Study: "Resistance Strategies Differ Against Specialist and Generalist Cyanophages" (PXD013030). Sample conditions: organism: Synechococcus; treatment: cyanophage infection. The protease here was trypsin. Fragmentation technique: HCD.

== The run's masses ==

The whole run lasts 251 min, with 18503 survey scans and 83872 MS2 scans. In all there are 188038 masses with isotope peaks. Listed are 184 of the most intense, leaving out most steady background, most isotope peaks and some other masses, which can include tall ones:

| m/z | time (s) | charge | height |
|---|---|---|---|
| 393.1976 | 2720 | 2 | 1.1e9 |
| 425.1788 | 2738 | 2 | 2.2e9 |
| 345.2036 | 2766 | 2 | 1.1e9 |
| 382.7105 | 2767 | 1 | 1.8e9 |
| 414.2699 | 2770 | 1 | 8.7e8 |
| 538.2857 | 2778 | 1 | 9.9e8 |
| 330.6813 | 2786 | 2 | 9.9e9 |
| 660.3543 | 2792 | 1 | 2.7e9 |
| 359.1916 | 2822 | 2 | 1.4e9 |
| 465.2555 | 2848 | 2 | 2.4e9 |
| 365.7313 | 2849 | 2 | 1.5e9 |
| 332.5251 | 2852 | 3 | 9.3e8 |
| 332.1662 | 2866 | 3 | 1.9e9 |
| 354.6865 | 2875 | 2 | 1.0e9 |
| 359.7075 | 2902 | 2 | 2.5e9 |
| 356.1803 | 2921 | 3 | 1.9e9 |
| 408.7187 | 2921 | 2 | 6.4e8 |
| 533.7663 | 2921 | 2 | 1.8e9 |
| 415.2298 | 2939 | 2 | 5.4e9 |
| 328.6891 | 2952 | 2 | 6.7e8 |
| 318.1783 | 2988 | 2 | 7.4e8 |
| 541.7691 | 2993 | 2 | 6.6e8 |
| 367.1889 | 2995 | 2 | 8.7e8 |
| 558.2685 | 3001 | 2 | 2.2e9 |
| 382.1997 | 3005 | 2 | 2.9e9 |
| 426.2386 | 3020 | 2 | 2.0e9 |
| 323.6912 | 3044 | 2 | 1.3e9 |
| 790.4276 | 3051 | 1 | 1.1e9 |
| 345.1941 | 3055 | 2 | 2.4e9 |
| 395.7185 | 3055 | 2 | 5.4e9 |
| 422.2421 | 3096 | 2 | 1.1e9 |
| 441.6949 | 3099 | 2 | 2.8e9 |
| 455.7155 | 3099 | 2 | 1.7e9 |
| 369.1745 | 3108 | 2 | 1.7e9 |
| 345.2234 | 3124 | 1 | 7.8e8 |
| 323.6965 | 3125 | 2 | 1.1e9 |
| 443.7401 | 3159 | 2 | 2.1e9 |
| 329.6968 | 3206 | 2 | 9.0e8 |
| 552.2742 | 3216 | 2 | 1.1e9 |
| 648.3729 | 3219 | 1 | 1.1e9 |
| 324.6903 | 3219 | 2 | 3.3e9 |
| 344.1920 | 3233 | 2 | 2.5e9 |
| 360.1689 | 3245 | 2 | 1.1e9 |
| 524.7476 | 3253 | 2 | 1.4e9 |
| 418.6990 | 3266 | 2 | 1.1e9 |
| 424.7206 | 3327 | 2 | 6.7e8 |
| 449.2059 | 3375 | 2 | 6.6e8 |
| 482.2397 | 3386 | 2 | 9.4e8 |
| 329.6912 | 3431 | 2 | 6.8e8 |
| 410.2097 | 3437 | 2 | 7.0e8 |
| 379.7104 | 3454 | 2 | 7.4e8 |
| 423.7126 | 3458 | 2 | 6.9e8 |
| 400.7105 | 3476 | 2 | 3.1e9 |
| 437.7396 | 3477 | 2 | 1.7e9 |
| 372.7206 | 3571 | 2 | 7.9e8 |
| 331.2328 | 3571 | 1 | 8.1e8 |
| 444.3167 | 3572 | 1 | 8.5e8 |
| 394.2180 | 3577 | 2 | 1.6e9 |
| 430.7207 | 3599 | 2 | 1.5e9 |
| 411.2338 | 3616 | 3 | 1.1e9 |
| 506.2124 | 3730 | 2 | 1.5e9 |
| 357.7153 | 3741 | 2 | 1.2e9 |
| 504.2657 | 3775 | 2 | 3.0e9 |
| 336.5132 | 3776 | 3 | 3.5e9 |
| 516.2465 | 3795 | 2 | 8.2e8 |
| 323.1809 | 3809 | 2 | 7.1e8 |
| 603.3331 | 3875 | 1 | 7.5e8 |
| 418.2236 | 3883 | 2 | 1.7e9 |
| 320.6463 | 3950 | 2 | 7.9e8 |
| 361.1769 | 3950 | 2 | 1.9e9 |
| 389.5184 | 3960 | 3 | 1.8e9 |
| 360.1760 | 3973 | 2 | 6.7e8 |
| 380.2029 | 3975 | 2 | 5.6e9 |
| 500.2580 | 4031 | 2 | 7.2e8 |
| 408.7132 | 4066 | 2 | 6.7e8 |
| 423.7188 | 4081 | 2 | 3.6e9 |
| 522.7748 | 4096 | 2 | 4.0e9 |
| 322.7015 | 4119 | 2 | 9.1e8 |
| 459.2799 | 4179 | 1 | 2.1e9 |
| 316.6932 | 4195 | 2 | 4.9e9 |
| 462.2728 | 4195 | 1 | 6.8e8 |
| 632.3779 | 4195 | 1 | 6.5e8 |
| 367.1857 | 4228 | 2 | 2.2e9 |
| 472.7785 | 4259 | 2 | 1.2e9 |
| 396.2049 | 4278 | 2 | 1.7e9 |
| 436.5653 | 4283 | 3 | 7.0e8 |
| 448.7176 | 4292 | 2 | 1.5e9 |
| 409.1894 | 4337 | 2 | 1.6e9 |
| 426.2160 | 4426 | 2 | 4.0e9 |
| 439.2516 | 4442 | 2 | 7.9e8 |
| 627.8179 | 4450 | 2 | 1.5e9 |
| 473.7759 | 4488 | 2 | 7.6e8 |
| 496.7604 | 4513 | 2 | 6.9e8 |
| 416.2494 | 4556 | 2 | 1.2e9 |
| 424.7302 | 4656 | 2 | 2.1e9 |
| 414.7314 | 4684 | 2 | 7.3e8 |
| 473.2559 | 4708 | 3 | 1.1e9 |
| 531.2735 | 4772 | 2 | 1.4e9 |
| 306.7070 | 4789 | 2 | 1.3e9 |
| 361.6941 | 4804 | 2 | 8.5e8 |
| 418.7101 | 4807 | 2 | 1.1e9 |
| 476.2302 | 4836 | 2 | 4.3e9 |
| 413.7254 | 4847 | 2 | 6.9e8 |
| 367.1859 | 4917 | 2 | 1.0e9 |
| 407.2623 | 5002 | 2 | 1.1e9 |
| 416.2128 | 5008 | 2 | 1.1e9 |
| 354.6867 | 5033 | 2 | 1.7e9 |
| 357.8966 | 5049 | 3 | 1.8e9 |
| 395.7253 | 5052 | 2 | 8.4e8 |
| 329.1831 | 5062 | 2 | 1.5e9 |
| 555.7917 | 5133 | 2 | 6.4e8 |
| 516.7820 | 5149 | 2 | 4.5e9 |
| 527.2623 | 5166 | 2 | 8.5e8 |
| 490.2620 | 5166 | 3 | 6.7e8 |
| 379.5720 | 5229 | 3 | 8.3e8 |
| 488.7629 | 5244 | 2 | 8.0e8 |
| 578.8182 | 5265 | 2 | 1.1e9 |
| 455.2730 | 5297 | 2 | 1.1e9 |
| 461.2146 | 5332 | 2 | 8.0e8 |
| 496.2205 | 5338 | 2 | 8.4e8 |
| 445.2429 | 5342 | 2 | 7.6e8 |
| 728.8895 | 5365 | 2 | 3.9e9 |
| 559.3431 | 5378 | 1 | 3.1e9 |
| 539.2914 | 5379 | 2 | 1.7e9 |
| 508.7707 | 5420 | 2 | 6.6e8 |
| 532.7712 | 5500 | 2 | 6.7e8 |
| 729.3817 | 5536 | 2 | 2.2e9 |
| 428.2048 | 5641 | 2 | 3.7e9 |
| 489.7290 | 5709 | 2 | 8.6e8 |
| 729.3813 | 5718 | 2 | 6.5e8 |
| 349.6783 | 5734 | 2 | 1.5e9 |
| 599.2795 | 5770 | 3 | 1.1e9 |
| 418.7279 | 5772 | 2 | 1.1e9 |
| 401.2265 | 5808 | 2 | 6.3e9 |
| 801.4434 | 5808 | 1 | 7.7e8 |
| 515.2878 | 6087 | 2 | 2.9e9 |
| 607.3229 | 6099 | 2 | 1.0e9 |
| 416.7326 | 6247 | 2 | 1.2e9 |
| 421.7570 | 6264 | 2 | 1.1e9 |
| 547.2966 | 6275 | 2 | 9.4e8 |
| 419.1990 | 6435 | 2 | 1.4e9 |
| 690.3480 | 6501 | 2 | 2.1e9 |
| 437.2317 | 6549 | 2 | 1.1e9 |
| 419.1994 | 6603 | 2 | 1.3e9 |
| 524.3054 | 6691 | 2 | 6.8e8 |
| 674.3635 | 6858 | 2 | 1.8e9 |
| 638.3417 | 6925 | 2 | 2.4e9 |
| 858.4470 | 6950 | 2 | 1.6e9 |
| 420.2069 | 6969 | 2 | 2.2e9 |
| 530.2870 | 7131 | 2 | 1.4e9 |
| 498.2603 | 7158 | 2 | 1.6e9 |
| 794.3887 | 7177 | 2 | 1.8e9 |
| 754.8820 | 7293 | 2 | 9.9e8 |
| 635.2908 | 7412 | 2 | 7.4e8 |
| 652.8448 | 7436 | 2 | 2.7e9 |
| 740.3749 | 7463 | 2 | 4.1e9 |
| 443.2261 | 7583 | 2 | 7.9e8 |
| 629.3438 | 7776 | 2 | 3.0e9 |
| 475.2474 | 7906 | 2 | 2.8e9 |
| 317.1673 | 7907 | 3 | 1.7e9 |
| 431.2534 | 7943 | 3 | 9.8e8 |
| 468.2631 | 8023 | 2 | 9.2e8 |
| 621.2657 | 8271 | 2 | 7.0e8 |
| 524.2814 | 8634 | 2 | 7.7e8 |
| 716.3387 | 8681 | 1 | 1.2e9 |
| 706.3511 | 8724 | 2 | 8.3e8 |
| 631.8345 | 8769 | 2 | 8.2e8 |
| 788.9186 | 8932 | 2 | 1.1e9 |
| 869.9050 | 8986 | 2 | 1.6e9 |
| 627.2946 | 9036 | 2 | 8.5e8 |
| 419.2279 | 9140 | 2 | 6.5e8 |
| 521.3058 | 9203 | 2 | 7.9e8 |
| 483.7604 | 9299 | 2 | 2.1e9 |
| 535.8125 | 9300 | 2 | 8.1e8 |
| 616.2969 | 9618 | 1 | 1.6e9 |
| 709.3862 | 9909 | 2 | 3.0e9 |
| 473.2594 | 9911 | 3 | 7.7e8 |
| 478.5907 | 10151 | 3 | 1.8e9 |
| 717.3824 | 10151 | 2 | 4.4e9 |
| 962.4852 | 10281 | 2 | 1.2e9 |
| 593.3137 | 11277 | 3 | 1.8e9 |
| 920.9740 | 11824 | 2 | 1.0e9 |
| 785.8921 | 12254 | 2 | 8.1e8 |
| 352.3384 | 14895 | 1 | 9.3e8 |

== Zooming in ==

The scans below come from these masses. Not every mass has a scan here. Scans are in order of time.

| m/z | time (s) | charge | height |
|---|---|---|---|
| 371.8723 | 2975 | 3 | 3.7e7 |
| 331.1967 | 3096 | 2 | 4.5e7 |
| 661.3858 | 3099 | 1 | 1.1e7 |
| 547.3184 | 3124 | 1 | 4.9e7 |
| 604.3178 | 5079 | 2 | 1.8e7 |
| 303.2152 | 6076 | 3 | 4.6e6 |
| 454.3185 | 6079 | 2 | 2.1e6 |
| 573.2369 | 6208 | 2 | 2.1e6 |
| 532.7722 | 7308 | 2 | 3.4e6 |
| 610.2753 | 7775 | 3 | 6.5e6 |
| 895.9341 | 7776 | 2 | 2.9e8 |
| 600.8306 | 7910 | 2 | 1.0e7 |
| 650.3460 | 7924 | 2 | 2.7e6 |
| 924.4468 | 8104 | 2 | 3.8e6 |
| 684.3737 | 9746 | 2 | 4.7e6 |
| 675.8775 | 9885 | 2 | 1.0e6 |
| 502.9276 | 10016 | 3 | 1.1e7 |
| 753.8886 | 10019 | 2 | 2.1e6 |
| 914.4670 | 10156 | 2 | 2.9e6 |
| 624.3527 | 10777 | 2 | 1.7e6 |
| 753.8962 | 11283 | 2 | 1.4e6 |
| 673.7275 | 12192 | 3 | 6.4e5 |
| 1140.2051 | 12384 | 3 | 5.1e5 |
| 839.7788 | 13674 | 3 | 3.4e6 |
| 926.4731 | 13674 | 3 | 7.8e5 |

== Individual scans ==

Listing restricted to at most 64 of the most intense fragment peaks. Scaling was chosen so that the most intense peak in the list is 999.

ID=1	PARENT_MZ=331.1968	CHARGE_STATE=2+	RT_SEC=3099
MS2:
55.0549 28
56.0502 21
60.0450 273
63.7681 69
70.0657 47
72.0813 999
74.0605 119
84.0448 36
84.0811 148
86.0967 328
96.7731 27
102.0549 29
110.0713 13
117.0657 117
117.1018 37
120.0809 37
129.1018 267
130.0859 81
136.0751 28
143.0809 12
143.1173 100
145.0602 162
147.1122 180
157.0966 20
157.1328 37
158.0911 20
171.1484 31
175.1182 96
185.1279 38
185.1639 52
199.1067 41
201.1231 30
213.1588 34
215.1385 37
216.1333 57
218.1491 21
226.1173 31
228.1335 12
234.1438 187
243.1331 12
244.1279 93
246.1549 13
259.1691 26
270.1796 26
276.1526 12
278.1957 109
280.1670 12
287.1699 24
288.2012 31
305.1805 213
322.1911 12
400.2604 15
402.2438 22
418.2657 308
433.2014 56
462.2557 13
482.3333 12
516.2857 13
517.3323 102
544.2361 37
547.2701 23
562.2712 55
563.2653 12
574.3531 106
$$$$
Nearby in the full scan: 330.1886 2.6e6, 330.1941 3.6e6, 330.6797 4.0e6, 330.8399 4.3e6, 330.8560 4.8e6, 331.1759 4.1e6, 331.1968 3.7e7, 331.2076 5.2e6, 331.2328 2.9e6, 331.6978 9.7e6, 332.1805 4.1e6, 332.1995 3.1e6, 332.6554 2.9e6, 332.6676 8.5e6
Fragment ions:
m/z 147.1122: y1+
m/z 234.1438: y2+
m/z 305.1805: y3+
m/z 418.2657: y4+
m/z 517.3323: y5+
m/z 259.1691: y5++
m/z 574.3531: y6+
m/z 145.0602: b2+
m/z 244.1279: b3+
m/z 129.1018: y1-H2O+
m/z 130.0859: y1-NH3+
m/z 287.1699: y3-H2O+
m/z 201.1231: y4-NH3++
m/z 226.1173: b3-H2O+
m/z 60.0450: a1+
m/z 117.0657: a2+
m/z 216.1333: a3+
m/z 322.1911: parent-H2O++
m/z 157.0966: int GV
m/z 157.1328: int LA-CO
m/z 185.1279: int LA
m/z 185.1639: int VL-CO
m/z 213.1588: int VL
m/z 270.1796: int GVL
m/z 72.0813: imm. V
m/z 84.0811: imm. K-NH3
m/z 86.0967: imm. L/I
Call: SGVLASK
Estimated probability: 0.99

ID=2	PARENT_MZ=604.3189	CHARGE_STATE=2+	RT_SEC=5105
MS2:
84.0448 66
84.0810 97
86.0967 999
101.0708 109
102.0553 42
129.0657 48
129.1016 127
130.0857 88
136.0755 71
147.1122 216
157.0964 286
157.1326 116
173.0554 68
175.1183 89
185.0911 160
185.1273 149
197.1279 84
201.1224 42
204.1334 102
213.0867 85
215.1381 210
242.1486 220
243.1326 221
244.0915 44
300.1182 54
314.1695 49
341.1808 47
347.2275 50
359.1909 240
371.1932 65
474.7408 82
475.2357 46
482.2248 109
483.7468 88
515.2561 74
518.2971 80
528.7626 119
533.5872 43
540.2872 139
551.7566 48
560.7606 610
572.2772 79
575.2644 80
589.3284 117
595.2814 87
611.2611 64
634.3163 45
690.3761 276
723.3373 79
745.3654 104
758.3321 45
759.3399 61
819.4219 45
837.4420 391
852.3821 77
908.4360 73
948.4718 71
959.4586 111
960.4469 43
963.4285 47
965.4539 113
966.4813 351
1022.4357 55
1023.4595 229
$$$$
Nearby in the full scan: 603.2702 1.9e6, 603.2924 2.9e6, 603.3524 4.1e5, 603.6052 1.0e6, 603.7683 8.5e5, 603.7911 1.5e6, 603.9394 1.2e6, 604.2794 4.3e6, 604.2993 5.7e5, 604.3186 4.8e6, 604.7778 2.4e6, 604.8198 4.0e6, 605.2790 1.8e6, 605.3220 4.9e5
Fragment ions:
m/z 147.1122: y1+
m/z 204.1334: y2+
m/z 518.2971: y4+
m/z 589.3284: y5+
m/z 690.3761: y6+
m/z 837.4420: y7+
m/z 966.4813: y8+
m/z 483.7468: y8++
m/z 540.2872: y9++
m/z 129.0657: b2+
m/z 242.1486: b3+
m/z 371.1932: b4+
m/z 129.1016: y1-H2O+
m/z 130.0857: y1-NH3+
m/z 948.4718: y8-H2O+
m/z 474.7408: y8-H2O++
m/z 475.2357: y8-NH3++
m/z 101.0708: a2+
m/z 157.1326: int AI-CO
m/z 185.1273: int AI
m/z 215.1381: int IE-CO
m/z 243.1326: int IE
m/z 314.1695: int AIE
m/z 84.0448: imm. E-H2O
m/z 84.0810: imm. K-NH3
m/z 86.0967: imm. L/I
m/z 102.0553: imm. E
Call: GAIEFTAK[Carbamidomethyl]EGK
Estimated probability: 0.60
Other contenders: GAIEFTAKE[Carbamidomethyl]GK (prob. 0.15)
Localization is not certain.

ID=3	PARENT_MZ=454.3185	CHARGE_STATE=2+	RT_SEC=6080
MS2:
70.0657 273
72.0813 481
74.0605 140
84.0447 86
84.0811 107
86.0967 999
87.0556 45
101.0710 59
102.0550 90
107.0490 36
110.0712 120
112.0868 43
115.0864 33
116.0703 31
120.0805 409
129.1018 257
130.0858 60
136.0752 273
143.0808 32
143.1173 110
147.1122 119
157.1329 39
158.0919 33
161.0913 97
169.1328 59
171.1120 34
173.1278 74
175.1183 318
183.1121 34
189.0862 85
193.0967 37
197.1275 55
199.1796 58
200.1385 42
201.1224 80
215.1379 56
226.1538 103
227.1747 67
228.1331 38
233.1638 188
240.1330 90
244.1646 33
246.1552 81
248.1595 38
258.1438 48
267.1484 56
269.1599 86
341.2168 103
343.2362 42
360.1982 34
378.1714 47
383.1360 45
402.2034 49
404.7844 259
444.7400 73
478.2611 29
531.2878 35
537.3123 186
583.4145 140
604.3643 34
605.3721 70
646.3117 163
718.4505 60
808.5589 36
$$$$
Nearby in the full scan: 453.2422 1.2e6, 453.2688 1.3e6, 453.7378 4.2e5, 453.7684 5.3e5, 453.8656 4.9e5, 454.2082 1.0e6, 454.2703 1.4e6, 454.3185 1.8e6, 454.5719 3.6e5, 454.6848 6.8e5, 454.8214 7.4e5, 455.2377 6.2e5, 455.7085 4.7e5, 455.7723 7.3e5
Fragment ions:
m/z 147.1122: y1+
m/z 583.4145: y5+
m/z 808.5589: y7+
m/z 404.7844: y7++
m/z 197.1275: b2+
m/z 129.1018: y1-H2O+
m/z 130.0858: y1-NH3+
m/z 169.1328: a2+
m/z 70.0657: imm. P
m/z 72.0813: imm. V
m/z 84.0811: imm. K-NH3
m/z 86.0967: imm. L/I
Call: VPKPLILK
Estimated probability: 0.85

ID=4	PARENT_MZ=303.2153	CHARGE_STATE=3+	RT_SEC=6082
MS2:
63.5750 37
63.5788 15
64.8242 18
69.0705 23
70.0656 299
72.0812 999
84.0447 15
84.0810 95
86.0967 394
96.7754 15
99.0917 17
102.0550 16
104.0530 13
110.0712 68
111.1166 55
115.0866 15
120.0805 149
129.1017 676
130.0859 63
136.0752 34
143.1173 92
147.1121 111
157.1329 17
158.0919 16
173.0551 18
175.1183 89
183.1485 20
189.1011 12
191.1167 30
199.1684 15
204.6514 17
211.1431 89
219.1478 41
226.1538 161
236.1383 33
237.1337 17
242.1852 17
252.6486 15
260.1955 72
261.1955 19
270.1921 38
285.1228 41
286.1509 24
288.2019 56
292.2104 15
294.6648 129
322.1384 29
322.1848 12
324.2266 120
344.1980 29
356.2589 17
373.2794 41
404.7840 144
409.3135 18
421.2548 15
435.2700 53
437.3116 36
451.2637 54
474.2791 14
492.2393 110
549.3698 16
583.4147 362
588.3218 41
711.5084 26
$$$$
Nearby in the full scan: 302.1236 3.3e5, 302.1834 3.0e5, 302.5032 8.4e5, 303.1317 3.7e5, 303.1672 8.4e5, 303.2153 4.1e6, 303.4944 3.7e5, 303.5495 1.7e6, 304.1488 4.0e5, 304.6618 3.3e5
Same neutral mass as scan 3, at another charge and at about the same time. The peaks in common include scan 3's y1+, y5+ and y7++.
Fragment ions:
m/z 147.1121: y1+
m/z 260.1955: y2+
m/z 373.2794: y3+
m/z 583.4147: y5+
m/z 292.2104: y5++
m/z 711.5084: y6+
m/z 356.2589: y6++
m/z 404.7840: y7++
m/z 270.1921: y7+++
m/z 129.1017: y1-H2O+
m/z 130.0859: y1-NH3+
m/z 242.1852: y2-H2O+
m/z 183.1485: int PL-CO
m/z 211.1431: int PL
m/z 226.1538: int PK
m/z 324.2266: int PLI
m/z 437.3116: int PLIL
m/z 549.3698: int PKPLI
m/z 70.0656: imm. P
m/z 72.0812: imm. V
m/z 84.0810: imm. K-NH3
m/z 86.0967: imm. L/I
Call: VPKPLILK
Estimated probability: 0.99

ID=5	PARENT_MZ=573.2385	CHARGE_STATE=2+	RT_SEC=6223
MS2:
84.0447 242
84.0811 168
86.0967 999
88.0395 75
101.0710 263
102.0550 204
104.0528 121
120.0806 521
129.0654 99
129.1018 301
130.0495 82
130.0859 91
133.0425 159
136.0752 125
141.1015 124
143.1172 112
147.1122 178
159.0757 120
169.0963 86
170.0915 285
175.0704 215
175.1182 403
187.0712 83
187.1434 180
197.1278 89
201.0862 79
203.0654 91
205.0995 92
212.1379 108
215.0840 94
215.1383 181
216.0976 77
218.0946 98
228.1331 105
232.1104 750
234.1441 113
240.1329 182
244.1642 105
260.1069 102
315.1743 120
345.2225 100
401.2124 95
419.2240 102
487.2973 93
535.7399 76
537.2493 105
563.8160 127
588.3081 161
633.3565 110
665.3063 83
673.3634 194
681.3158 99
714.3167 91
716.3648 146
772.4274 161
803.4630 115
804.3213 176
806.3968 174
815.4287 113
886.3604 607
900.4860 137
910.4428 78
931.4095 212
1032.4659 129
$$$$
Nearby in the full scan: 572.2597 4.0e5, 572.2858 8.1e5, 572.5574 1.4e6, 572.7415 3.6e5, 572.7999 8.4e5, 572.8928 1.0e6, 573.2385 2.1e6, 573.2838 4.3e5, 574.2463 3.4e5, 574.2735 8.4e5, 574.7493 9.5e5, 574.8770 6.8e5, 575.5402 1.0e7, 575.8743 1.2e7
Fragment ions:
m/z 175.1182: y1+
m/z 714.3167: y5+
m/z 886.3604: y7+
m/z 260.1069: b2+
m/z 133.0425: a1+
m/z 232.1104: a2+
m/z 88.0395: imm. D
m/z 120.0806: imm. F
m/z 136.0752: imm. Y
Call: C[Carbamidomethyl]VGDDNFYR
Estimated probability: 0.90

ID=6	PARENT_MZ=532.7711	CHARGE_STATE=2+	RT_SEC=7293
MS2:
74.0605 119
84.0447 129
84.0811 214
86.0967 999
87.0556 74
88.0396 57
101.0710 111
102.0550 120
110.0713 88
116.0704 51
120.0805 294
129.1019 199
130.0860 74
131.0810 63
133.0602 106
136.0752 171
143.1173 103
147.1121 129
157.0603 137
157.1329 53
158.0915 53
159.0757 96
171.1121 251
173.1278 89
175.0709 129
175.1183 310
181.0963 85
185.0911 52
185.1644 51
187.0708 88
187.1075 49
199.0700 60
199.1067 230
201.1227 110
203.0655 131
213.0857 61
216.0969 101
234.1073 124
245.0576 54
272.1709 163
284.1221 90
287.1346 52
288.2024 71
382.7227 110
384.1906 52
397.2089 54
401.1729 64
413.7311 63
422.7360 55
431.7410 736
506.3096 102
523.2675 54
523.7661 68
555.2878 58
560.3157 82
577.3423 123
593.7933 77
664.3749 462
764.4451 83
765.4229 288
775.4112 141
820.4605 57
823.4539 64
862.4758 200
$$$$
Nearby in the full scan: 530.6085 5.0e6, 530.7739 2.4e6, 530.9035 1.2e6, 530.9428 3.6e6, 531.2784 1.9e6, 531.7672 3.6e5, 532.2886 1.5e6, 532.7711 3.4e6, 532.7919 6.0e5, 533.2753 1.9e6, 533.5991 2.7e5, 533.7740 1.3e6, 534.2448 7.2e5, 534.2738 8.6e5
Fragment ions:
m/z 175.1183: y1+
m/z 288.2024: y2+
m/z 506.3096: y4+
m/z 577.3423: y5+
m/z 664.3749: y6+
m/z 765.4229: y7+
m/z 862.4758: y8+
m/z 431.7410: y8++
m/z 203.0655: b2+
m/z 158.0915: y1-NH3+
m/z 560.3157: y5-NH3+
m/z 422.7360: y8-H2O++
m/z 175.0709: a2+
m/z 523.7661: parent-H2O++
m/z 131.0810: int SA-CO
m/z 159.0757: int SA
m/z 171.1121: int PT-CO
m/z 181.0963: int PT-H2O
m/z 185.0911: int DP-CO
m/z 199.1067: int PT
m/z 213.0857: int DP
m/z 74.0605: imm. T
m/z 86.0967: imm. L/I
m/z 88.0396: imm. D
m/z 120.0805: imm. F
Call: SDPTSAAFLR
Estimated probability: 0.99

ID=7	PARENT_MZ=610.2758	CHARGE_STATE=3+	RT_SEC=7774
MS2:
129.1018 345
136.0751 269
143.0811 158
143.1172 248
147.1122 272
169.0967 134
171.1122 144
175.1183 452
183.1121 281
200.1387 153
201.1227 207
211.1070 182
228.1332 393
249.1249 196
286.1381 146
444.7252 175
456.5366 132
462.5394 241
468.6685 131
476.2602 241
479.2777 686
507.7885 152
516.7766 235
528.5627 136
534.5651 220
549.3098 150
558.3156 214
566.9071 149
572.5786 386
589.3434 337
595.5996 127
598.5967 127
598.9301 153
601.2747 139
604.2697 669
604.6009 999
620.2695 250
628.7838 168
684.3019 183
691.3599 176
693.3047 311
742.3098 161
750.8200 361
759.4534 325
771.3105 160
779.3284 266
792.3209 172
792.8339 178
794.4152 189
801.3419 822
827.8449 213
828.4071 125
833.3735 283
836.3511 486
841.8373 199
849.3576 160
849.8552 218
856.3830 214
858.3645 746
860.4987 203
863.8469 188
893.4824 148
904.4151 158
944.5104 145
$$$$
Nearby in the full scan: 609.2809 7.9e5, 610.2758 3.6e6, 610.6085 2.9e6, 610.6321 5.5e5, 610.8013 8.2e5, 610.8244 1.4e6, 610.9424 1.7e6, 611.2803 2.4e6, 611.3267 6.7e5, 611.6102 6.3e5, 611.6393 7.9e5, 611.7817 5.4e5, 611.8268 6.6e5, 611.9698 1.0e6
Fragment ions:
m/z 175.1183: y1+
m/z 794.4152: y7+
m/z 893.4824: y8+
m/z 693.3047: y12++
m/z 750.8200: y13++
m/z 801.3419: y14++
m/z 534.5651: y14+++
m/z 858.3645: y15++
m/z 572.5786: y15+++
m/z 228.1332: b2+
m/z 684.3019: y12-H2O++
m/z 742.3098: y13-NH3++
m/z 792.8339: y14-NH3++
m/z 849.3576: y15-H2O++
m/z 849.8552: y15-NH3++
m/z 211.1070: b2-NH3+
m/z 200.1387: a2+
m/z 604.2697: parent-H2O+++
m/z 604.6009: parent-NH3+++
m/z 136.0751: imm. Y
Call: LNTDENPNVASQYGIR, carrying a calcium ion in place of two protons (+37.947 Da) at an undetermined site
Estimated probability: 0.40

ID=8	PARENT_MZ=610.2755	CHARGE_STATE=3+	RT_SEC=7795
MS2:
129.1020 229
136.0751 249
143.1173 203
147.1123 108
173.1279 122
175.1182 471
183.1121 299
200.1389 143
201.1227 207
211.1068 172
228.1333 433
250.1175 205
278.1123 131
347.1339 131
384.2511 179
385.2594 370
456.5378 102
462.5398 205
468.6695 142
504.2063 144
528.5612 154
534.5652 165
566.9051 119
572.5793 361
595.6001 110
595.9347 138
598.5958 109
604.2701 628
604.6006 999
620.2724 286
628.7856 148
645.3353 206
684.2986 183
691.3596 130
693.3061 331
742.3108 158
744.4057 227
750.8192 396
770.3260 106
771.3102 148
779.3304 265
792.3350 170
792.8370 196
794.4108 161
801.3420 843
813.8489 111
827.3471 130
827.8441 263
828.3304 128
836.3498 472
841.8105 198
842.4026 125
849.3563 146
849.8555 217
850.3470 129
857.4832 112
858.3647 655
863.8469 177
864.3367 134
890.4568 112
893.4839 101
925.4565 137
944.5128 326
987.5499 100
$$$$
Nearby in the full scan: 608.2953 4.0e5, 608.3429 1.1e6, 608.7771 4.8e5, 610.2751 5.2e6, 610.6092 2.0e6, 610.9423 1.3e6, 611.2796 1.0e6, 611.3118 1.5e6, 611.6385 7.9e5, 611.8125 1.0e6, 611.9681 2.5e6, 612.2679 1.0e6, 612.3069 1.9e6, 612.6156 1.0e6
Fragment ions:
m/z 175.1182: y1+
m/z 794.4108: y7+
m/z 893.4839: y8+
m/z 693.3061: y12++
m/z 750.8192: y13++
m/z 801.3420: y14++
m/z 534.5652: y14+++
m/z 858.3647: y15++
m/z 572.5793: y15+++
m/z 228.1333: b2+
m/z 684.2986: y12-H2O++
m/z 742.3108: y13-NH3++
m/z 792.3350: y14-H2O++
m/z 792.8370: y14-NH3++
m/z 849.3563: y15-H2O++
m/z 849.8555: y15-NH3++
m/z 211.1068: b2-NH3+
m/z 200.1389: a2+
m/z 604.2701: parent-H2O+++
m/z 604.6006: parent-NH3+++
m/z 136.0751: imm. Y
Call: LNTDENPNVASQYGIR with a calcium ion in place of two protons (+37.947 Da) (unlocalised)
Estimated probability: 0.40

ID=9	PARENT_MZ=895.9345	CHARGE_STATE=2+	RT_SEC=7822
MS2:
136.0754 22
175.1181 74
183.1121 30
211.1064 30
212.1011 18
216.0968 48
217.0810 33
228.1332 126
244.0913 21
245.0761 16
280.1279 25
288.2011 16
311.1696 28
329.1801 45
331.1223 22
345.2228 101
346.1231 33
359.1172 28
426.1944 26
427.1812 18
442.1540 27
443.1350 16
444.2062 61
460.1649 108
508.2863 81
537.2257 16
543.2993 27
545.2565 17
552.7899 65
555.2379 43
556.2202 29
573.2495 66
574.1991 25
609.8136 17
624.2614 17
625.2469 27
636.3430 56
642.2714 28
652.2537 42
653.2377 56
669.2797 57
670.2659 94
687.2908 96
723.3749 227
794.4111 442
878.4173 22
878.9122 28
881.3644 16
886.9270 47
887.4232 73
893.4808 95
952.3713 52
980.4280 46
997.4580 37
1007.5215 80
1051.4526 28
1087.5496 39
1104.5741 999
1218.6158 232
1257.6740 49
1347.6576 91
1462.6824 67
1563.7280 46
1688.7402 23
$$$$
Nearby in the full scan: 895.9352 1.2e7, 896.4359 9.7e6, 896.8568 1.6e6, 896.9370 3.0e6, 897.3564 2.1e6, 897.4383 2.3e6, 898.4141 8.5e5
Fragment ions:
m/z 175.1181: y1+
m/z 288.2011: y2+
m/z 345.2228: y3+
m/z 508.2863: y4+
m/z 636.3430: y5+
m/z 723.3749: y6+
m/z 794.4111: y7+
m/z 893.4808: y8+
m/z 1007.5215: y9+
m/z 1104.5741: y10+
m/z 552.7899: y10++
m/z 1218.6158: y11+
m/z 609.8136: y11++
m/z 1347.6576: y12+
m/z 1462.6824: y13+
m/z 1563.7280: y14+
m/z 228.1332: b2+
m/z 329.1801: b3+
m/z 444.2062: b4+
m/z 573.2495: b5+
m/z 687.2908: b6+
m/z 997.4580: b9+
m/z 1087.5496: y10-NH3+
m/z 211.1064: b2-NH3+
m/z 311.1696: b3-H2O+
m/z 426.1944: b4-H2O+
m/z 427.1812: b4-NH3+
m/z 555.2379: b5-H2O+
m/z 556.2202: b5-NH3+
m/z 669.2797: b6-H2O+
m/z 670.2659: b6-NH3+
m/z 881.3644: b8-NH3+
m/z 980.4280: b9-NH3+
m/z 545.2565: a5+
m/z 886.9270: parent-H2O++
m/z 887.4232: parent-NH3++
m/z 212.1011: int NP
m/z 216.0968: int NT
m/z 217.0810: int TD
m/z 244.0913: int EN
m/z 245.0761: int DE
m/z 331.1223: int NTD
m/z 346.1231: int TDE
m/z 359.1172: int DEN
m/z 460.1649: int NTDE
m/z 136.0754: imm. Y
Call: LNTDENPNVASQYGIR
Estimated probability: 0.99

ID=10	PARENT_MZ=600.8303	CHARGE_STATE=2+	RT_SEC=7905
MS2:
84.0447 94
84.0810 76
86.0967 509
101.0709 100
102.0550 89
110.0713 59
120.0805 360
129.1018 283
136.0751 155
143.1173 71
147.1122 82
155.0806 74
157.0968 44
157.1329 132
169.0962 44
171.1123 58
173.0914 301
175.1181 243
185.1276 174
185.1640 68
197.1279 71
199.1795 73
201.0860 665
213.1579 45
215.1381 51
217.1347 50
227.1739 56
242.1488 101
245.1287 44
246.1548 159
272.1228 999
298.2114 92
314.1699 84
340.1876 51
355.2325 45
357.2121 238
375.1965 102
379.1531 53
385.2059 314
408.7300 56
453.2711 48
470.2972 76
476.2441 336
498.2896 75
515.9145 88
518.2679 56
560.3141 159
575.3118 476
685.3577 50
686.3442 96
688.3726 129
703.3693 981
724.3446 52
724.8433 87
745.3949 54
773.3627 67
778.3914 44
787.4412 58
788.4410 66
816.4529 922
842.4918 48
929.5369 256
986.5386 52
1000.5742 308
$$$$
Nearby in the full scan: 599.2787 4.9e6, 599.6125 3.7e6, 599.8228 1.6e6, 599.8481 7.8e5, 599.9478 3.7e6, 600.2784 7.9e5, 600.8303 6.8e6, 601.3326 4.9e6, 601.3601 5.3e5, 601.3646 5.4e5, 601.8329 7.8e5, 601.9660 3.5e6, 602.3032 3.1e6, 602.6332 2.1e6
Fragment ions:
m/z 175.1181: y1+
m/z 246.1548: y2+
m/z 375.1965: y3+
m/z 476.2441: y4+
m/z 575.3118: y5+
m/z 703.3693: y6+
m/z 816.4529: y7+
m/z 408.7300: y7++
m/z 929.5369: y8+
m/z 1000.5742: y9+
m/z 201.0860: b2+
m/z 272.1228: b3+
m/z 385.2059: b4+
m/z 498.2896: b5+
m/z 685.3577: y6-H2O+
m/z 686.3442: y6-NH3+
m/z 173.0914: a2+
m/z 357.2121: a4+
m/z 470.2972: a5+
m/z 157.1329: int AL-CO
m/z 185.1276: int AL
m/z 199.1795: int LL-CO
m/z 227.1739: int LL
m/z 242.1488: int LQ
m/z 298.2114: int ALL
m/z 314.1699: int EAL
m/z 355.2325: int LLQ
m/z 84.0447: imm. E-H2O
m/z 86.0967: imm. L/I
m/z 101.0709: imm. Q
m/z 102.0550: imm. E
Call: AEALLQVTEAR
Estimated probability: 0.99

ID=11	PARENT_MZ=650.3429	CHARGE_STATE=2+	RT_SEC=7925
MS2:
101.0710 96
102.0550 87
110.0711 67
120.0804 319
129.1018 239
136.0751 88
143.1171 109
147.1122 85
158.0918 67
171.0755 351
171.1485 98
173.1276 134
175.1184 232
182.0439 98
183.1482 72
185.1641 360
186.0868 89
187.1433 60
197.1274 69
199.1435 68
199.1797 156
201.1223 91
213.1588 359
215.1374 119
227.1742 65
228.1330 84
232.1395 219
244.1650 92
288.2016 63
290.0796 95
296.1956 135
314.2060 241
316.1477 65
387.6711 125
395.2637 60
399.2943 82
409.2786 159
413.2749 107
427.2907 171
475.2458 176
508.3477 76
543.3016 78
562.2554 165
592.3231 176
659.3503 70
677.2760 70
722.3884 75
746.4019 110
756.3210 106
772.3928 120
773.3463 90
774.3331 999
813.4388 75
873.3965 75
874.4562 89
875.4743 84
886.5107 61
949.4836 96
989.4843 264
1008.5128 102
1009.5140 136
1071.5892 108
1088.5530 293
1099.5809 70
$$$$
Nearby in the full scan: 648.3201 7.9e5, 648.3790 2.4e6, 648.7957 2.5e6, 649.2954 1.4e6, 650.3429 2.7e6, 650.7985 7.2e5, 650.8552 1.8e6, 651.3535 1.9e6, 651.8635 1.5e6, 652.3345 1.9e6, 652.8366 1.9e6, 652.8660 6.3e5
Fragment ions:
m/z 175.1184: y1+
m/z 232.1395: y2+
m/z 772.3928: y8+
m/z 1099.5809: y11+
m/z 201.1223: b2+
m/z 316.1477: b3+
m/z 813.4388: b8+
m/z 158.0918: y1-NH3+
m/z 173.1276: a2+
Call: TVDLVVDATGPGR
Estimated probability: 0.40

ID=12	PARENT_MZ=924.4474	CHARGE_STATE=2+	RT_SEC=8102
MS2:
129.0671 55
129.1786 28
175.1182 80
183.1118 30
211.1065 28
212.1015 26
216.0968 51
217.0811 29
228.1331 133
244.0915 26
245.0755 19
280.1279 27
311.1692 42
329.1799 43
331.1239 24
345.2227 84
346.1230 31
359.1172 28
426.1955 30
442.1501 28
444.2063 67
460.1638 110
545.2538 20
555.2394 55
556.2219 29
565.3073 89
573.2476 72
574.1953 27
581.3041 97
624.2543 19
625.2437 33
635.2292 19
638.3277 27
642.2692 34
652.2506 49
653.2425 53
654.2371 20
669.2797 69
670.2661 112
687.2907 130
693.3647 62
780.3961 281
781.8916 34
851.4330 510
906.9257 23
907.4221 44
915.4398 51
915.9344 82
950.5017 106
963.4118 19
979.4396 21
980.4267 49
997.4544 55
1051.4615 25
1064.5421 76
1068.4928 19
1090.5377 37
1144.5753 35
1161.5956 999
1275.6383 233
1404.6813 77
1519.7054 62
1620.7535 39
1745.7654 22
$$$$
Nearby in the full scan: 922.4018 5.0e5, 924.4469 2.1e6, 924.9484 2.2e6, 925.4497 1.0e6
Fragment ions: none made
Call: none found

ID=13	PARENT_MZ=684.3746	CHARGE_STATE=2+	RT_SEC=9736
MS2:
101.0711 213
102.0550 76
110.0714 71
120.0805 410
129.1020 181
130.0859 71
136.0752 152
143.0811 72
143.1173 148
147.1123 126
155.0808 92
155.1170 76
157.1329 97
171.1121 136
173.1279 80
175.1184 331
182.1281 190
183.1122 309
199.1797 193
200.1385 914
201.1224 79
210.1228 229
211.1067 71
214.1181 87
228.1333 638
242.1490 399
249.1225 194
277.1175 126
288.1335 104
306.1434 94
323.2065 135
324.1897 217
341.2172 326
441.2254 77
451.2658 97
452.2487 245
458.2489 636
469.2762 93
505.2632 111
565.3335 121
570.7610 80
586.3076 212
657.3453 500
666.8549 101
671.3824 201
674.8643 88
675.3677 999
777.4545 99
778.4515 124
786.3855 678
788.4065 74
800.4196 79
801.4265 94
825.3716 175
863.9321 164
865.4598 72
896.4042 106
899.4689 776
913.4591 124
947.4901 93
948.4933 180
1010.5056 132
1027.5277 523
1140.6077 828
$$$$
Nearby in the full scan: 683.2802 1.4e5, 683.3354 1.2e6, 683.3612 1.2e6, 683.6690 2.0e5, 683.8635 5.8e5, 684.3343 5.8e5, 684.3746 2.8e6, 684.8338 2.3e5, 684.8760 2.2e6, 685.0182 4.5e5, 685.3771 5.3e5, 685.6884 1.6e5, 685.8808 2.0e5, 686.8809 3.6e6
Fragment ions:
m/z 175.1184: y1+
m/z 458.2489: y3+
m/z 586.3076: y4+
m/z 657.3453: y5+
m/z 786.3855: y6+
m/z 899.4689: y7+
m/z 1027.5277: y8+
m/z 1140.6077: y9+
m/z 228.1333: b2+
m/z 341.2172: b3+
m/z 469.2762: b4+
m/z 441.2254: y3-NH3+
m/z 1010.5056: y8-NH3+
m/z 505.2632: y8-H2O++
m/z 210.1228: b2-H2O+
m/z 211.1067: b2-NH3+
m/z 323.2065: b3-H2O+
m/z 324.1897: b3-NH3+
m/z 451.2658: b4-H2O+
m/z 452.2487: b4-NH3+
m/z 565.3335: b5-NH3+
m/z 101.0711: a1+
m/z 200.1385: a2+
m/z 675.3677: parent-H2O++
m/z 242.1490: int LQ
m/z 102.0550: imm. E
Call: QVLQLEAQPWR
Estimated probability: 0.99

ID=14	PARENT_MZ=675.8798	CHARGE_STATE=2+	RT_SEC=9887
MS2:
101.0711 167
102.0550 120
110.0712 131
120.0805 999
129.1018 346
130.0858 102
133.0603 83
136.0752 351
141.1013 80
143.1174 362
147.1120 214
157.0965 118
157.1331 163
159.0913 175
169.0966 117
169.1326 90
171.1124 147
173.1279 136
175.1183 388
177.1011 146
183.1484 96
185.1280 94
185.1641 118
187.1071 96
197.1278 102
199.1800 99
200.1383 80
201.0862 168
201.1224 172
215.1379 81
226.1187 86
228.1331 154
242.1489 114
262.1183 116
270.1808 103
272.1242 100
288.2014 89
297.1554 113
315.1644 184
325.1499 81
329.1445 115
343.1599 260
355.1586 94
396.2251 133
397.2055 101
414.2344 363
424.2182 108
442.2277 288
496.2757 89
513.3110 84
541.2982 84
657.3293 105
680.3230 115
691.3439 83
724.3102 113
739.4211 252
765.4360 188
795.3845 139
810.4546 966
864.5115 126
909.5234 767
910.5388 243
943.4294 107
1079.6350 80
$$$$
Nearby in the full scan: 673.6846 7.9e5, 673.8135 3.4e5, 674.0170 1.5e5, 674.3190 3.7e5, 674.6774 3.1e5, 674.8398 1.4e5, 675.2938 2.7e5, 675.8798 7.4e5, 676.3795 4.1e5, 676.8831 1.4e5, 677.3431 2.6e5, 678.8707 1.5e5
Fragment ions: none made
Call: no confident match

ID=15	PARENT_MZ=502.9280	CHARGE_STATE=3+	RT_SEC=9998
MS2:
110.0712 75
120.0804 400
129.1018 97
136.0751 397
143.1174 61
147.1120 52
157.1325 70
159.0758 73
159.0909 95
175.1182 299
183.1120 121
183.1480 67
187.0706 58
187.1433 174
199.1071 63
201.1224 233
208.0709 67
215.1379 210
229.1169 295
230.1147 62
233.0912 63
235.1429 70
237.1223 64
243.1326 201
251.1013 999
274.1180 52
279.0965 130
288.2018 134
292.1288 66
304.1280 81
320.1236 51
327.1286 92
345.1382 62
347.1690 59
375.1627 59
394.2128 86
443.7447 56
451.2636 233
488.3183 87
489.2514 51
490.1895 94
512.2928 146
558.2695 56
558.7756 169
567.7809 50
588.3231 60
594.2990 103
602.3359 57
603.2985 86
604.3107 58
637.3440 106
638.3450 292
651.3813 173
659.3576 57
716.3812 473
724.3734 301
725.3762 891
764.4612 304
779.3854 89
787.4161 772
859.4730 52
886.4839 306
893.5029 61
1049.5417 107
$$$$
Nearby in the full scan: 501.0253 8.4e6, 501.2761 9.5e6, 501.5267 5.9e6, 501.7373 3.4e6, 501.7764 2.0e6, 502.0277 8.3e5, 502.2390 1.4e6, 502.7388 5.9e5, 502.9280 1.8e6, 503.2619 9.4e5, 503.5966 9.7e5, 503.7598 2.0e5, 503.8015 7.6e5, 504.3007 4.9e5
Fragment ions:
m/z 175.1182: y1+
m/z 288.2018: y2+
m/z 512.2928: y4+
m/z 659.3576: y5+
m/z 716.3812: y6+
m/z 787.4161: y7+
m/z 394.2128: y7++
m/z 886.4839: y8+
m/z 443.7447: y8++
m/z 1049.5417: y9+
m/z 604.3107: y11++
m/z 229.1169: b2+
m/z 201.1224: a2+
m/z 274.1180: int GFS-H2O
m/z 292.1288: int GFS
m/z 345.1382: int DAGT
m/z 110.0712: imm. H
m/z 120.0804: imm. F
m/z 136.0751: imm. Y
Call: IDAGTYVAGFSHLR
Estimated probability: 0.99

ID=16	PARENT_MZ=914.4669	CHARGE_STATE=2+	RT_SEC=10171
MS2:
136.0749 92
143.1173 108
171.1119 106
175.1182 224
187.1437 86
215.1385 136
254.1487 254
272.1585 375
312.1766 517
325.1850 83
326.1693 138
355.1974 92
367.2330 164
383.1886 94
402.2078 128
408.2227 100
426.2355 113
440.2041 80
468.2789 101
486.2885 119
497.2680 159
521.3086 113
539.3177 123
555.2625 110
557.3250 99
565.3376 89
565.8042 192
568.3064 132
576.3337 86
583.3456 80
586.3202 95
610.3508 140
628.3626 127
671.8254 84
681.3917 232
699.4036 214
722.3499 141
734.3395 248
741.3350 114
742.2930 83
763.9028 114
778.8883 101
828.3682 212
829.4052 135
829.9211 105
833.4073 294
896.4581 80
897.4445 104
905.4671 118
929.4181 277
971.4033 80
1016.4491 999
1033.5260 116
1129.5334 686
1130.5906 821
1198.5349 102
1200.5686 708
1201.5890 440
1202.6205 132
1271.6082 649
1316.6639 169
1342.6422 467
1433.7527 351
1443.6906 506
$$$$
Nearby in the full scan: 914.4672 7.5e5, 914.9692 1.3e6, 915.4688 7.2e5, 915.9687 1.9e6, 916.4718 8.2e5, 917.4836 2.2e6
Fragment ions:
m/z 175.1182: y1+
m/z 312.1766: y2+
m/z 555.2625: y4+
m/z 741.3350: y5+
m/z 828.3682: y6+
m/z 929.4181: y7+
m/z 1016.4491: y8+
m/z 1129.5334: y9+
m/z 1200.5686: y10+
m/z 1271.6082: y11+
m/z 1342.6422: y12+
m/z 671.8254: y12++
m/z 1443.6906: y13+
m/z 722.3499: y13++
m/z 778.8883: y14++
m/z 171.1119: b2+
m/z 272.1585: b3+
m/z 486.2885: b5+
m/z 557.3250: b6+
m/z 628.3626: b7+
m/z 699.4036: b8+
m/z 254.1487: b3-H2O+
m/z 367.2330: b4-H2O+
m/z 468.2789: b5-H2O+
m/z 539.3177: b6-H2O+
m/z 610.3508: b7-H2O+
m/z 681.3917: b8-H2O+
m/z 143.1173: a2+
m/z 905.4671: parent-H2O++
m/z 187.1437: int IT-CO
m/z 215.1385: int IT
Call: GITITAAAISTSWQDHR
Estimated probability: 0.99

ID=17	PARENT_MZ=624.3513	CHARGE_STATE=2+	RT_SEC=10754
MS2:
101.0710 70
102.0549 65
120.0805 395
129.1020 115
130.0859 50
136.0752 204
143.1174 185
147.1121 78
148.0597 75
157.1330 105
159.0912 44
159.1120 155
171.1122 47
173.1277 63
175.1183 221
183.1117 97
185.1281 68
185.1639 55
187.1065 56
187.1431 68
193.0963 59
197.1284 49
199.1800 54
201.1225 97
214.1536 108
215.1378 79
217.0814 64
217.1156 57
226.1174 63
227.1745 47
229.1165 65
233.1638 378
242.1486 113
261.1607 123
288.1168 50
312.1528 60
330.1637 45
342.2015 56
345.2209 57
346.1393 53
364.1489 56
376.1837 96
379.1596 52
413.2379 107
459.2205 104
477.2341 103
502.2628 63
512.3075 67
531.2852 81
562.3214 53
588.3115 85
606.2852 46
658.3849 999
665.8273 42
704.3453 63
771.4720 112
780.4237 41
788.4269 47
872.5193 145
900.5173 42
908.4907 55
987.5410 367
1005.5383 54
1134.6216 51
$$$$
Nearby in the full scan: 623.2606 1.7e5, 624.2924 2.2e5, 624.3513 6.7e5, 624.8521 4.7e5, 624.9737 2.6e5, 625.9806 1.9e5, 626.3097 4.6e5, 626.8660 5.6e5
Fragment ions:
m/z 175.1183: y1+
m/z 658.3849: y6+
m/z 771.4720: y7+
m/z 872.5193: y8+
m/z 987.5410: y9+
m/z 1134.6216: y10+
m/z 261.1607: b2+
m/z 376.1837: b3+
m/z 477.2341: b4+
m/z 459.2205: b4-H2O+
m/z 233.1638: a2+
m/z 159.1120: int SV-CO
m/z 173.1277: int LS-CO
m/z 183.1117: int LS-H2O
m/z 187.1065: int SV
m/z 187.1431: int TL-CO
m/z 197.1284: int TL-H2O
m/z 201.1225: int LS
m/z 215.1378: int TL
m/z 217.0814: int DT
m/z 312.1528: int DTL-H2O
m/z 330.1637: int DTL
m/z 346.1393: int FDT-H2O
m/z 364.1489: int FDT
m/z 120.0805: imm. F
Call: LFDTLPLSSVR
Estimated probability: 0.99

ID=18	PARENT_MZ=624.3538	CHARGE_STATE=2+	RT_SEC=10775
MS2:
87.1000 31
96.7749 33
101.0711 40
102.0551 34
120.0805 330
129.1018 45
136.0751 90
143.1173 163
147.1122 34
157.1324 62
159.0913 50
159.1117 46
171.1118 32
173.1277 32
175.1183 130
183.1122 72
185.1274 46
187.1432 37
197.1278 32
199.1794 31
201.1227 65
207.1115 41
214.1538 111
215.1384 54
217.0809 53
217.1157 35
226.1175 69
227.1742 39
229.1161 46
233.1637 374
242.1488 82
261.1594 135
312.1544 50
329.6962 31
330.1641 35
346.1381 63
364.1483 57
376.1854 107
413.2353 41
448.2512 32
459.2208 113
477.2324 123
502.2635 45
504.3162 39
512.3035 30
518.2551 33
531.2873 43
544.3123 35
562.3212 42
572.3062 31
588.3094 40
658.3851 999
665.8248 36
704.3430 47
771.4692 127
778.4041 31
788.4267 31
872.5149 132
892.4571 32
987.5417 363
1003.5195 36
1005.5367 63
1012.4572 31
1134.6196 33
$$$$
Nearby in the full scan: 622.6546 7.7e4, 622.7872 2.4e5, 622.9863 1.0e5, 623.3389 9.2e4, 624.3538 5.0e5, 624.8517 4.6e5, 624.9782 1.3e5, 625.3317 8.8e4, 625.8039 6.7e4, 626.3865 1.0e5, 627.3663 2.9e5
The same precursor as scan 17 and at about the same time. The peaks in common include that scan's b3+, b4+, y1+, y6+, y7+, y8+, y9+ and y10+.
Fragment ions:
m/z 175.1183: y1+
m/z 448.2512: y4+
m/z 658.3851: y6+
m/z 329.6962: y6++
m/z 771.4692: y7+
m/z 872.5149: y8+
m/z 987.5417: y9+
m/z 1134.6196: y10+
m/z 261.1594: b2+
m/z 376.1854: b3+
m/z 477.2324: b4+
m/z 544.3123: y5-NH3+
m/z 459.2208: b4-H2O+
m/z 572.3062: b5-H2O+
m/z 233.1637: a2+
m/z 173.1277: int LS-CO
m/z 183.1122: int LS-H2O
m/z 187.1432: int TL-CO
m/z 197.1278: int TL-H2O
m/z 201.1227: int LS
m/z 215.1384: int TL
m/z 217.0809: int DT
m/z 312.1544: int DTL-H2O
m/z 330.1641: int DTL
m/z 346.1381: int FDT-H2O
m/z 364.1483: int FDT
m/z 120.0805: imm. F
Call: LFDTLPLSSVR
Estimated probability: 0.99

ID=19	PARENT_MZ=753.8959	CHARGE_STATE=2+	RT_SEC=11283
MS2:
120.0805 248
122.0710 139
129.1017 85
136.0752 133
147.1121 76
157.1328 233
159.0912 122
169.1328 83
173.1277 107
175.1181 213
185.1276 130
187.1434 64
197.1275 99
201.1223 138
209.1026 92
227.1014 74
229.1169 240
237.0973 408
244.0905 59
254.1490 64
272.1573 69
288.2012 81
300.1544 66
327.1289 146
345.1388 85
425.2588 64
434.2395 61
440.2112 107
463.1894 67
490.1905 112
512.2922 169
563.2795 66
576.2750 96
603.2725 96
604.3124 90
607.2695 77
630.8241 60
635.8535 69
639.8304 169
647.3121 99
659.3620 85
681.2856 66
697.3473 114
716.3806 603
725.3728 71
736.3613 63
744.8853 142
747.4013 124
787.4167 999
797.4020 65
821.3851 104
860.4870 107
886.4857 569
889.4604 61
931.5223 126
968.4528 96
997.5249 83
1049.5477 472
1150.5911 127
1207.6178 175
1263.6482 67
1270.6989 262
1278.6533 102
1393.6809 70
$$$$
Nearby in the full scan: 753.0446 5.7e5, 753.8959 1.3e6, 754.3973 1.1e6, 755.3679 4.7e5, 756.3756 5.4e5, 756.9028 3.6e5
The same neutral mass as scan 15, at another charge, but 21 min later. The peaks in common include that scan's y2+, y4+, y5+, y6+, y7+, y8+, y9+ and y11++.
Fragment ions:
m/z 175.1181: y1+
m/z 288.2012: y2+
m/z 425.2588: y3+
m/z 512.2922: y4+
m/z 659.3620: y5+
m/z 716.3806: y6+
m/z 787.4167: y7+
m/z 886.4857: y8+
m/z 1049.5477: y9+
m/z 1150.5911: y10+
m/z 1207.6178: y11+
m/z 604.3124: y11++
m/z 1278.6533: y12+
m/z 639.8304: y12++
m/z 1393.6809: y13+
m/z 697.3473: y13++
m/z 229.1169: b2+
m/z 300.1544: b3+
m/z 630.8241: y12-H2O++
m/z 440.2112: b5-H2O+
m/z 603.2725: b6-H2O+
m/z 201.1223: a2+
m/z 272.1573: a3+
m/z 744.8853: parent-H2O++
m/z 244.0905: int DAG
m/z 345.1388: int DAGT
m/z 120.0805: imm. F
m/z 136.0752: imm. Y
Call: IDAGTYVAGFSHLR
Estimated probability: 0.90

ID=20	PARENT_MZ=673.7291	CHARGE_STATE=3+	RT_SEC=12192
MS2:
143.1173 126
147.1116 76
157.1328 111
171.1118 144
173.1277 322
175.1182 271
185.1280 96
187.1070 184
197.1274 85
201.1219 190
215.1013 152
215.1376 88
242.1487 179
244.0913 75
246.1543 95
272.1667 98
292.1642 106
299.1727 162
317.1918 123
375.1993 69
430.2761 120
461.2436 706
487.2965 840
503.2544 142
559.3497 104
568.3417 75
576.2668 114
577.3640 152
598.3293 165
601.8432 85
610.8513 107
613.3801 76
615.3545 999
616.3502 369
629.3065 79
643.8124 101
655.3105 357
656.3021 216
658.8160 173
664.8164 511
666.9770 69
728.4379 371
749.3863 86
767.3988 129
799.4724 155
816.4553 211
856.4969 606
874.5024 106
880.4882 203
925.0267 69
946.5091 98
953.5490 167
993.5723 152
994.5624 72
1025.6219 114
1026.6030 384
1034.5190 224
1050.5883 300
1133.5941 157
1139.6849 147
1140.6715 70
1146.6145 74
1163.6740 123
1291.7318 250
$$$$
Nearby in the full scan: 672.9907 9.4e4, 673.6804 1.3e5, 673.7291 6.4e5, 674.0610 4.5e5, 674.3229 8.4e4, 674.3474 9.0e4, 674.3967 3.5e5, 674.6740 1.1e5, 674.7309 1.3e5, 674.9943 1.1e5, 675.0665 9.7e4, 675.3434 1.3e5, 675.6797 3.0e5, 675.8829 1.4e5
Fragment ions:
m/z 175.1182: y1+
m/z 246.1543: y2+
m/z 317.1918: y3+
m/z 430.2761: y4+
m/z 487.2965: y5+
m/z 615.3545: y6+
m/z 728.4379: y7+
m/z 799.4724: y8+
m/z 856.4969: y9+
m/z 1026.6030: y11+
m/z 1139.6849: y12+
m/z 874.5024: y18++
m/z 925.0267: y19++
m/z 953.5490: y20++
m/z 171.1118: b2+
m/z 767.3988: b8+
m/z 880.4882: b9+
m/z 993.5723: b10+
m/z 1050.5883: b11+
m/z 1163.6740: b12+
m/z 610.8513: b13++
m/z 1291.7318: b14+
m/z 598.3293: y6-NH3+
m/z 749.3863: b8-H2O+
m/z 375.1993: b8-H2O++
m/z 601.8432: b13-H2O++
m/z 143.1173: a2+
m/z 157.1328: int AI-CO
m/z 173.1277: int SL-CO
m/z 185.1280: int AI
m/z 201.1219: int SL
m/z 242.1487: int IQ
m/z 299.1727: int IQG
Call: LGTTSLGHIIGIGAIQGLAAR
Estimated probability: 0.99

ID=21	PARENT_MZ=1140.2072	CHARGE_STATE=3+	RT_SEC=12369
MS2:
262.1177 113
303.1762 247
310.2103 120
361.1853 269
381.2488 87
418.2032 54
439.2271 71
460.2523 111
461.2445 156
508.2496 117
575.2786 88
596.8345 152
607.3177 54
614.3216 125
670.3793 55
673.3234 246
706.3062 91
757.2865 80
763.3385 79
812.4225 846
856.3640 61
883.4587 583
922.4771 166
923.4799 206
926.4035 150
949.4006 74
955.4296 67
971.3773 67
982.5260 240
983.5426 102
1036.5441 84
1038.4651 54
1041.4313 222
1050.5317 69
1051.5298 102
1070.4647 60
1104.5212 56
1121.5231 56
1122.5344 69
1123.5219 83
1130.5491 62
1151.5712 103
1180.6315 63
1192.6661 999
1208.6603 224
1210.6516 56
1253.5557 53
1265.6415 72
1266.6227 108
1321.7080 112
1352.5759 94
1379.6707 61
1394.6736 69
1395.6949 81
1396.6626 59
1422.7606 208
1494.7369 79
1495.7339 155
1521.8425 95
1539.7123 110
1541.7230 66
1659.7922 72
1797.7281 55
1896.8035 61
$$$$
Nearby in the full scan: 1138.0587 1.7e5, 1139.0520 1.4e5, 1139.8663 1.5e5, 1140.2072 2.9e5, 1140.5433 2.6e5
Fragment ions:
m/z 303.1762: y2+
m/z 418.2032: y3+
m/z 614.3216: y5+
m/z 812.4225: y7+
m/z 883.4587: y8+
m/z 982.5260: y9+
m/z 1192.6661: y11+
m/z 596.8345: y11++
m/z 1321.7080: y12+
m/z 1422.7606: y13+
m/z 262.1177: b2+
m/z 361.1853: b3+
m/z 460.2523: b4+
m/z 575.2786: b5+
m/z 763.3385: b7+
m/z 926.4035: b8+
m/z 1041.4313: b9+
m/z 1352.5759: b12+
m/z 1797.7281: b16+
m/z 1896.8035: b17+
m/z 310.2103: int PIV
m/z 381.2488: int PIVA
Call: NFVVDMGYDPDVDDSQVVTEPIVAPTPVDQR with an M+1 precursor
Estimated probability: 0.98

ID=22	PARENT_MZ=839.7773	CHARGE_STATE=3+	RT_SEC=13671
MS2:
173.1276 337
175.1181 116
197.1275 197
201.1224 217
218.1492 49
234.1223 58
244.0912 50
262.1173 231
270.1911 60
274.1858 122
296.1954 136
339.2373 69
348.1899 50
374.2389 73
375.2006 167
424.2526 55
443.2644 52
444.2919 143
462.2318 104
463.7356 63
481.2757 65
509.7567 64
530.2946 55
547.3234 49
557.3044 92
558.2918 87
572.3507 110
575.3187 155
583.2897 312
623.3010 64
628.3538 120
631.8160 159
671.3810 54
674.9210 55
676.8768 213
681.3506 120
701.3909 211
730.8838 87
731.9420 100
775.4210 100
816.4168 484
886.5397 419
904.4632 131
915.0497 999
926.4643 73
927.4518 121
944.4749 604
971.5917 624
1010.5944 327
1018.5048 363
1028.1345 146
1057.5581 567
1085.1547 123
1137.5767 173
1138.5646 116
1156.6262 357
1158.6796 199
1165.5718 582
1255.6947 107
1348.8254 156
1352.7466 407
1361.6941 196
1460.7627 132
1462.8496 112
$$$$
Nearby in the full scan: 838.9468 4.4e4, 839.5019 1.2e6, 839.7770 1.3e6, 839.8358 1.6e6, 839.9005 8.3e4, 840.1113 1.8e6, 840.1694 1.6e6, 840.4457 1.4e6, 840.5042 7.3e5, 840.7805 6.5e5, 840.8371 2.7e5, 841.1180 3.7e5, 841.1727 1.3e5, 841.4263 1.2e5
Fragment ions:
m/z 175.1181: y1+
m/z 274.1858: y2+
m/z 444.2919: y4+
m/z 572.3507: y5+
m/z 701.3909: y6+
m/z 816.4168: y7+
m/z 944.4749: y8+
m/z 1057.5581: y9+
m/z 1156.6262: y10+
m/z 1255.6947: y11+
m/z 1352.7466: y12+
m/z 676.8768: y12++
m/z 270.1911: b2+
m/z 628.3538: b5+
m/z 775.4210: b6+
m/z 904.4632: b7+
m/z 1018.5048: b8+
m/z 509.7567: b8++
m/z 1165.5718: b9+
m/z 583.2897: b9++
m/z 631.8160: b10++
m/z 1361.6941: b11+
m/z 681.3506: b11++
m/z 1460.7627: b12+
m/z 730.8838: b12++
m/z 926.4643: y8-H2O+
m/z 927.4518: y8-NH3+
m/z 463.7356: y8-H2O++
m/z 623.3010: b10-NH3++
m/z 1137.5767: a9+
m/z 197.1275: int PV
m/z 234.1223: int NF-CO
m/z 244.0912: int EN
m/z 262.1173: int NF
m/z 296.1954: int PVV
m/z 443.2644: int FPVV
Call: RLPNFFENFPVVLQDEQGIVR
Estimated probability: 0.99
Probable co-eluting peptide: TVFNLLGPLVNPLKPQAQVLGVAK, 3+, precursor 839.51. Ions: b2+ 201.1224, y2+ 218.1492, b3+ 348.1899, y4+ 374.2389, b4+ 462.2318, b5+ 575.3187, y10+ 1010.5944, y13+ 1348.8254

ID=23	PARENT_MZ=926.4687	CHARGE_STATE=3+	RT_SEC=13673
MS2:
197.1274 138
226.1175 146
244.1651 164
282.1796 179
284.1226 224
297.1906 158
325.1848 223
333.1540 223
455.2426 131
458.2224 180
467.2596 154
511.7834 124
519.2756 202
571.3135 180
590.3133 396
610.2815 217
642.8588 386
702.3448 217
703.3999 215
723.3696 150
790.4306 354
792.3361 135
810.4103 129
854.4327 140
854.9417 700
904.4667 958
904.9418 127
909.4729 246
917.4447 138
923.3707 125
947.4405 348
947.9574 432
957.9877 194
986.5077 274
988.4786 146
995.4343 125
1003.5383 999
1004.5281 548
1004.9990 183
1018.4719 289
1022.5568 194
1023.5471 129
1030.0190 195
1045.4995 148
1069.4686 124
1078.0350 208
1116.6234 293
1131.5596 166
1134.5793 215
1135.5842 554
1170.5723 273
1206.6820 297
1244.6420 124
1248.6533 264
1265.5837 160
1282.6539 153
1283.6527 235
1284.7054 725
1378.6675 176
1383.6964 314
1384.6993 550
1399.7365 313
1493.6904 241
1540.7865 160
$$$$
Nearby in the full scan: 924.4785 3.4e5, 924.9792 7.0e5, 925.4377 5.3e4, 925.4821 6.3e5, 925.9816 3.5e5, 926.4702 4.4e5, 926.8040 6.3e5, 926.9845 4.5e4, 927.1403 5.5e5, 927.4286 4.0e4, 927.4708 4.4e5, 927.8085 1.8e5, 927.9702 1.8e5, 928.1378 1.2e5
Fragment ions:
m/z 519.2756: y5+
m/z 590.3133: y6+
m/z 703.3999: y7+
m/z 790.4306: y8+
m/z 904.4667: y9+
m/z 1003.5383: y10+
m/z 1116.6234: y11+
m/z 1284.7054: y13+
m/z 642.8588: y13++
m/z 1399.7365: y14+
m/z 458.2224: b5+
m/z 571.3135: b6+
m/z 702.3448: b7+
m/z 988.4786: b10+
m/z 1045.4995: b11+
m/z 1265.5837: b13+
m/z 1378.6675: b14+
m/z 1493.6904: b15+
m/z 986.5077: y10-NH3+
m/z 1030.0190: y21-NH3++
m/z 282.1796: int PAI
m/z 284.1226: int DPA
Call: LSGEALMGTQGYGIDPAIVNSIASDVAK
Estimated probability: 0.99

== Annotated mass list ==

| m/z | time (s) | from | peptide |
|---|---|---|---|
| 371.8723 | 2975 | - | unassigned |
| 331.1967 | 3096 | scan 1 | SGVLASK |
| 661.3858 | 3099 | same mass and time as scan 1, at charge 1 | SGVLASK |
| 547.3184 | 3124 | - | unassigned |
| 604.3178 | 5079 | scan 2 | GAIEFTAK[Carbamidomethyl]EGK (uncertain) |
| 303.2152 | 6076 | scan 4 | VPKPLILK |
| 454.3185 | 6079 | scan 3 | VPKPLILK |
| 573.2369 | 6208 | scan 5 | C[Carbamidomethyl]VGDDNFYR |
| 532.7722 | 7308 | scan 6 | SDPTSAAFLR |
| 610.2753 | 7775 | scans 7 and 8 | LNTDENPNVASQYGIR with a calcium ion in place of two protons (+37.947 Da); the site is not settled (only a guess) |
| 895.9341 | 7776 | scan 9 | LNTDENPNVASQYGIR |
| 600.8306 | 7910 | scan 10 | AEALLQVTEAR |
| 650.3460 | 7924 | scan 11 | TVDLVVDATGPGR (only a guess) |
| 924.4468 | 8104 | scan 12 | unassigned |
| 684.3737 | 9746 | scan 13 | QVLQLEAQPWR |
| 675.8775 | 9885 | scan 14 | unassigned |
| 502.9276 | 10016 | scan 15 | IDAGTYVAGFSHLR |
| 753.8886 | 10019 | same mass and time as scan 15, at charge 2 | IDAGTYVAGFSHLR |
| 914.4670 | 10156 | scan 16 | GITITAAAISTSWQDHR |
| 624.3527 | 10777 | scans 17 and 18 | LFDTLPLSSVR |
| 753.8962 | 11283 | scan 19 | IDAGTYVAGFSHLR |
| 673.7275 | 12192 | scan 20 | LGTTSLGHIIGIGAIQGLAAR |
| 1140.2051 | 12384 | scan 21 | NFVVDMGYDPDVDDSQVVTEPIVAPTPVDQR with an M+1 precursor |
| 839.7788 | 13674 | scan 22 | RLPNFFENFPVVLQDEQGIVR |
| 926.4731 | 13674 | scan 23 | LSGEALMGTQGYGIDPAIVNSIASDVAK |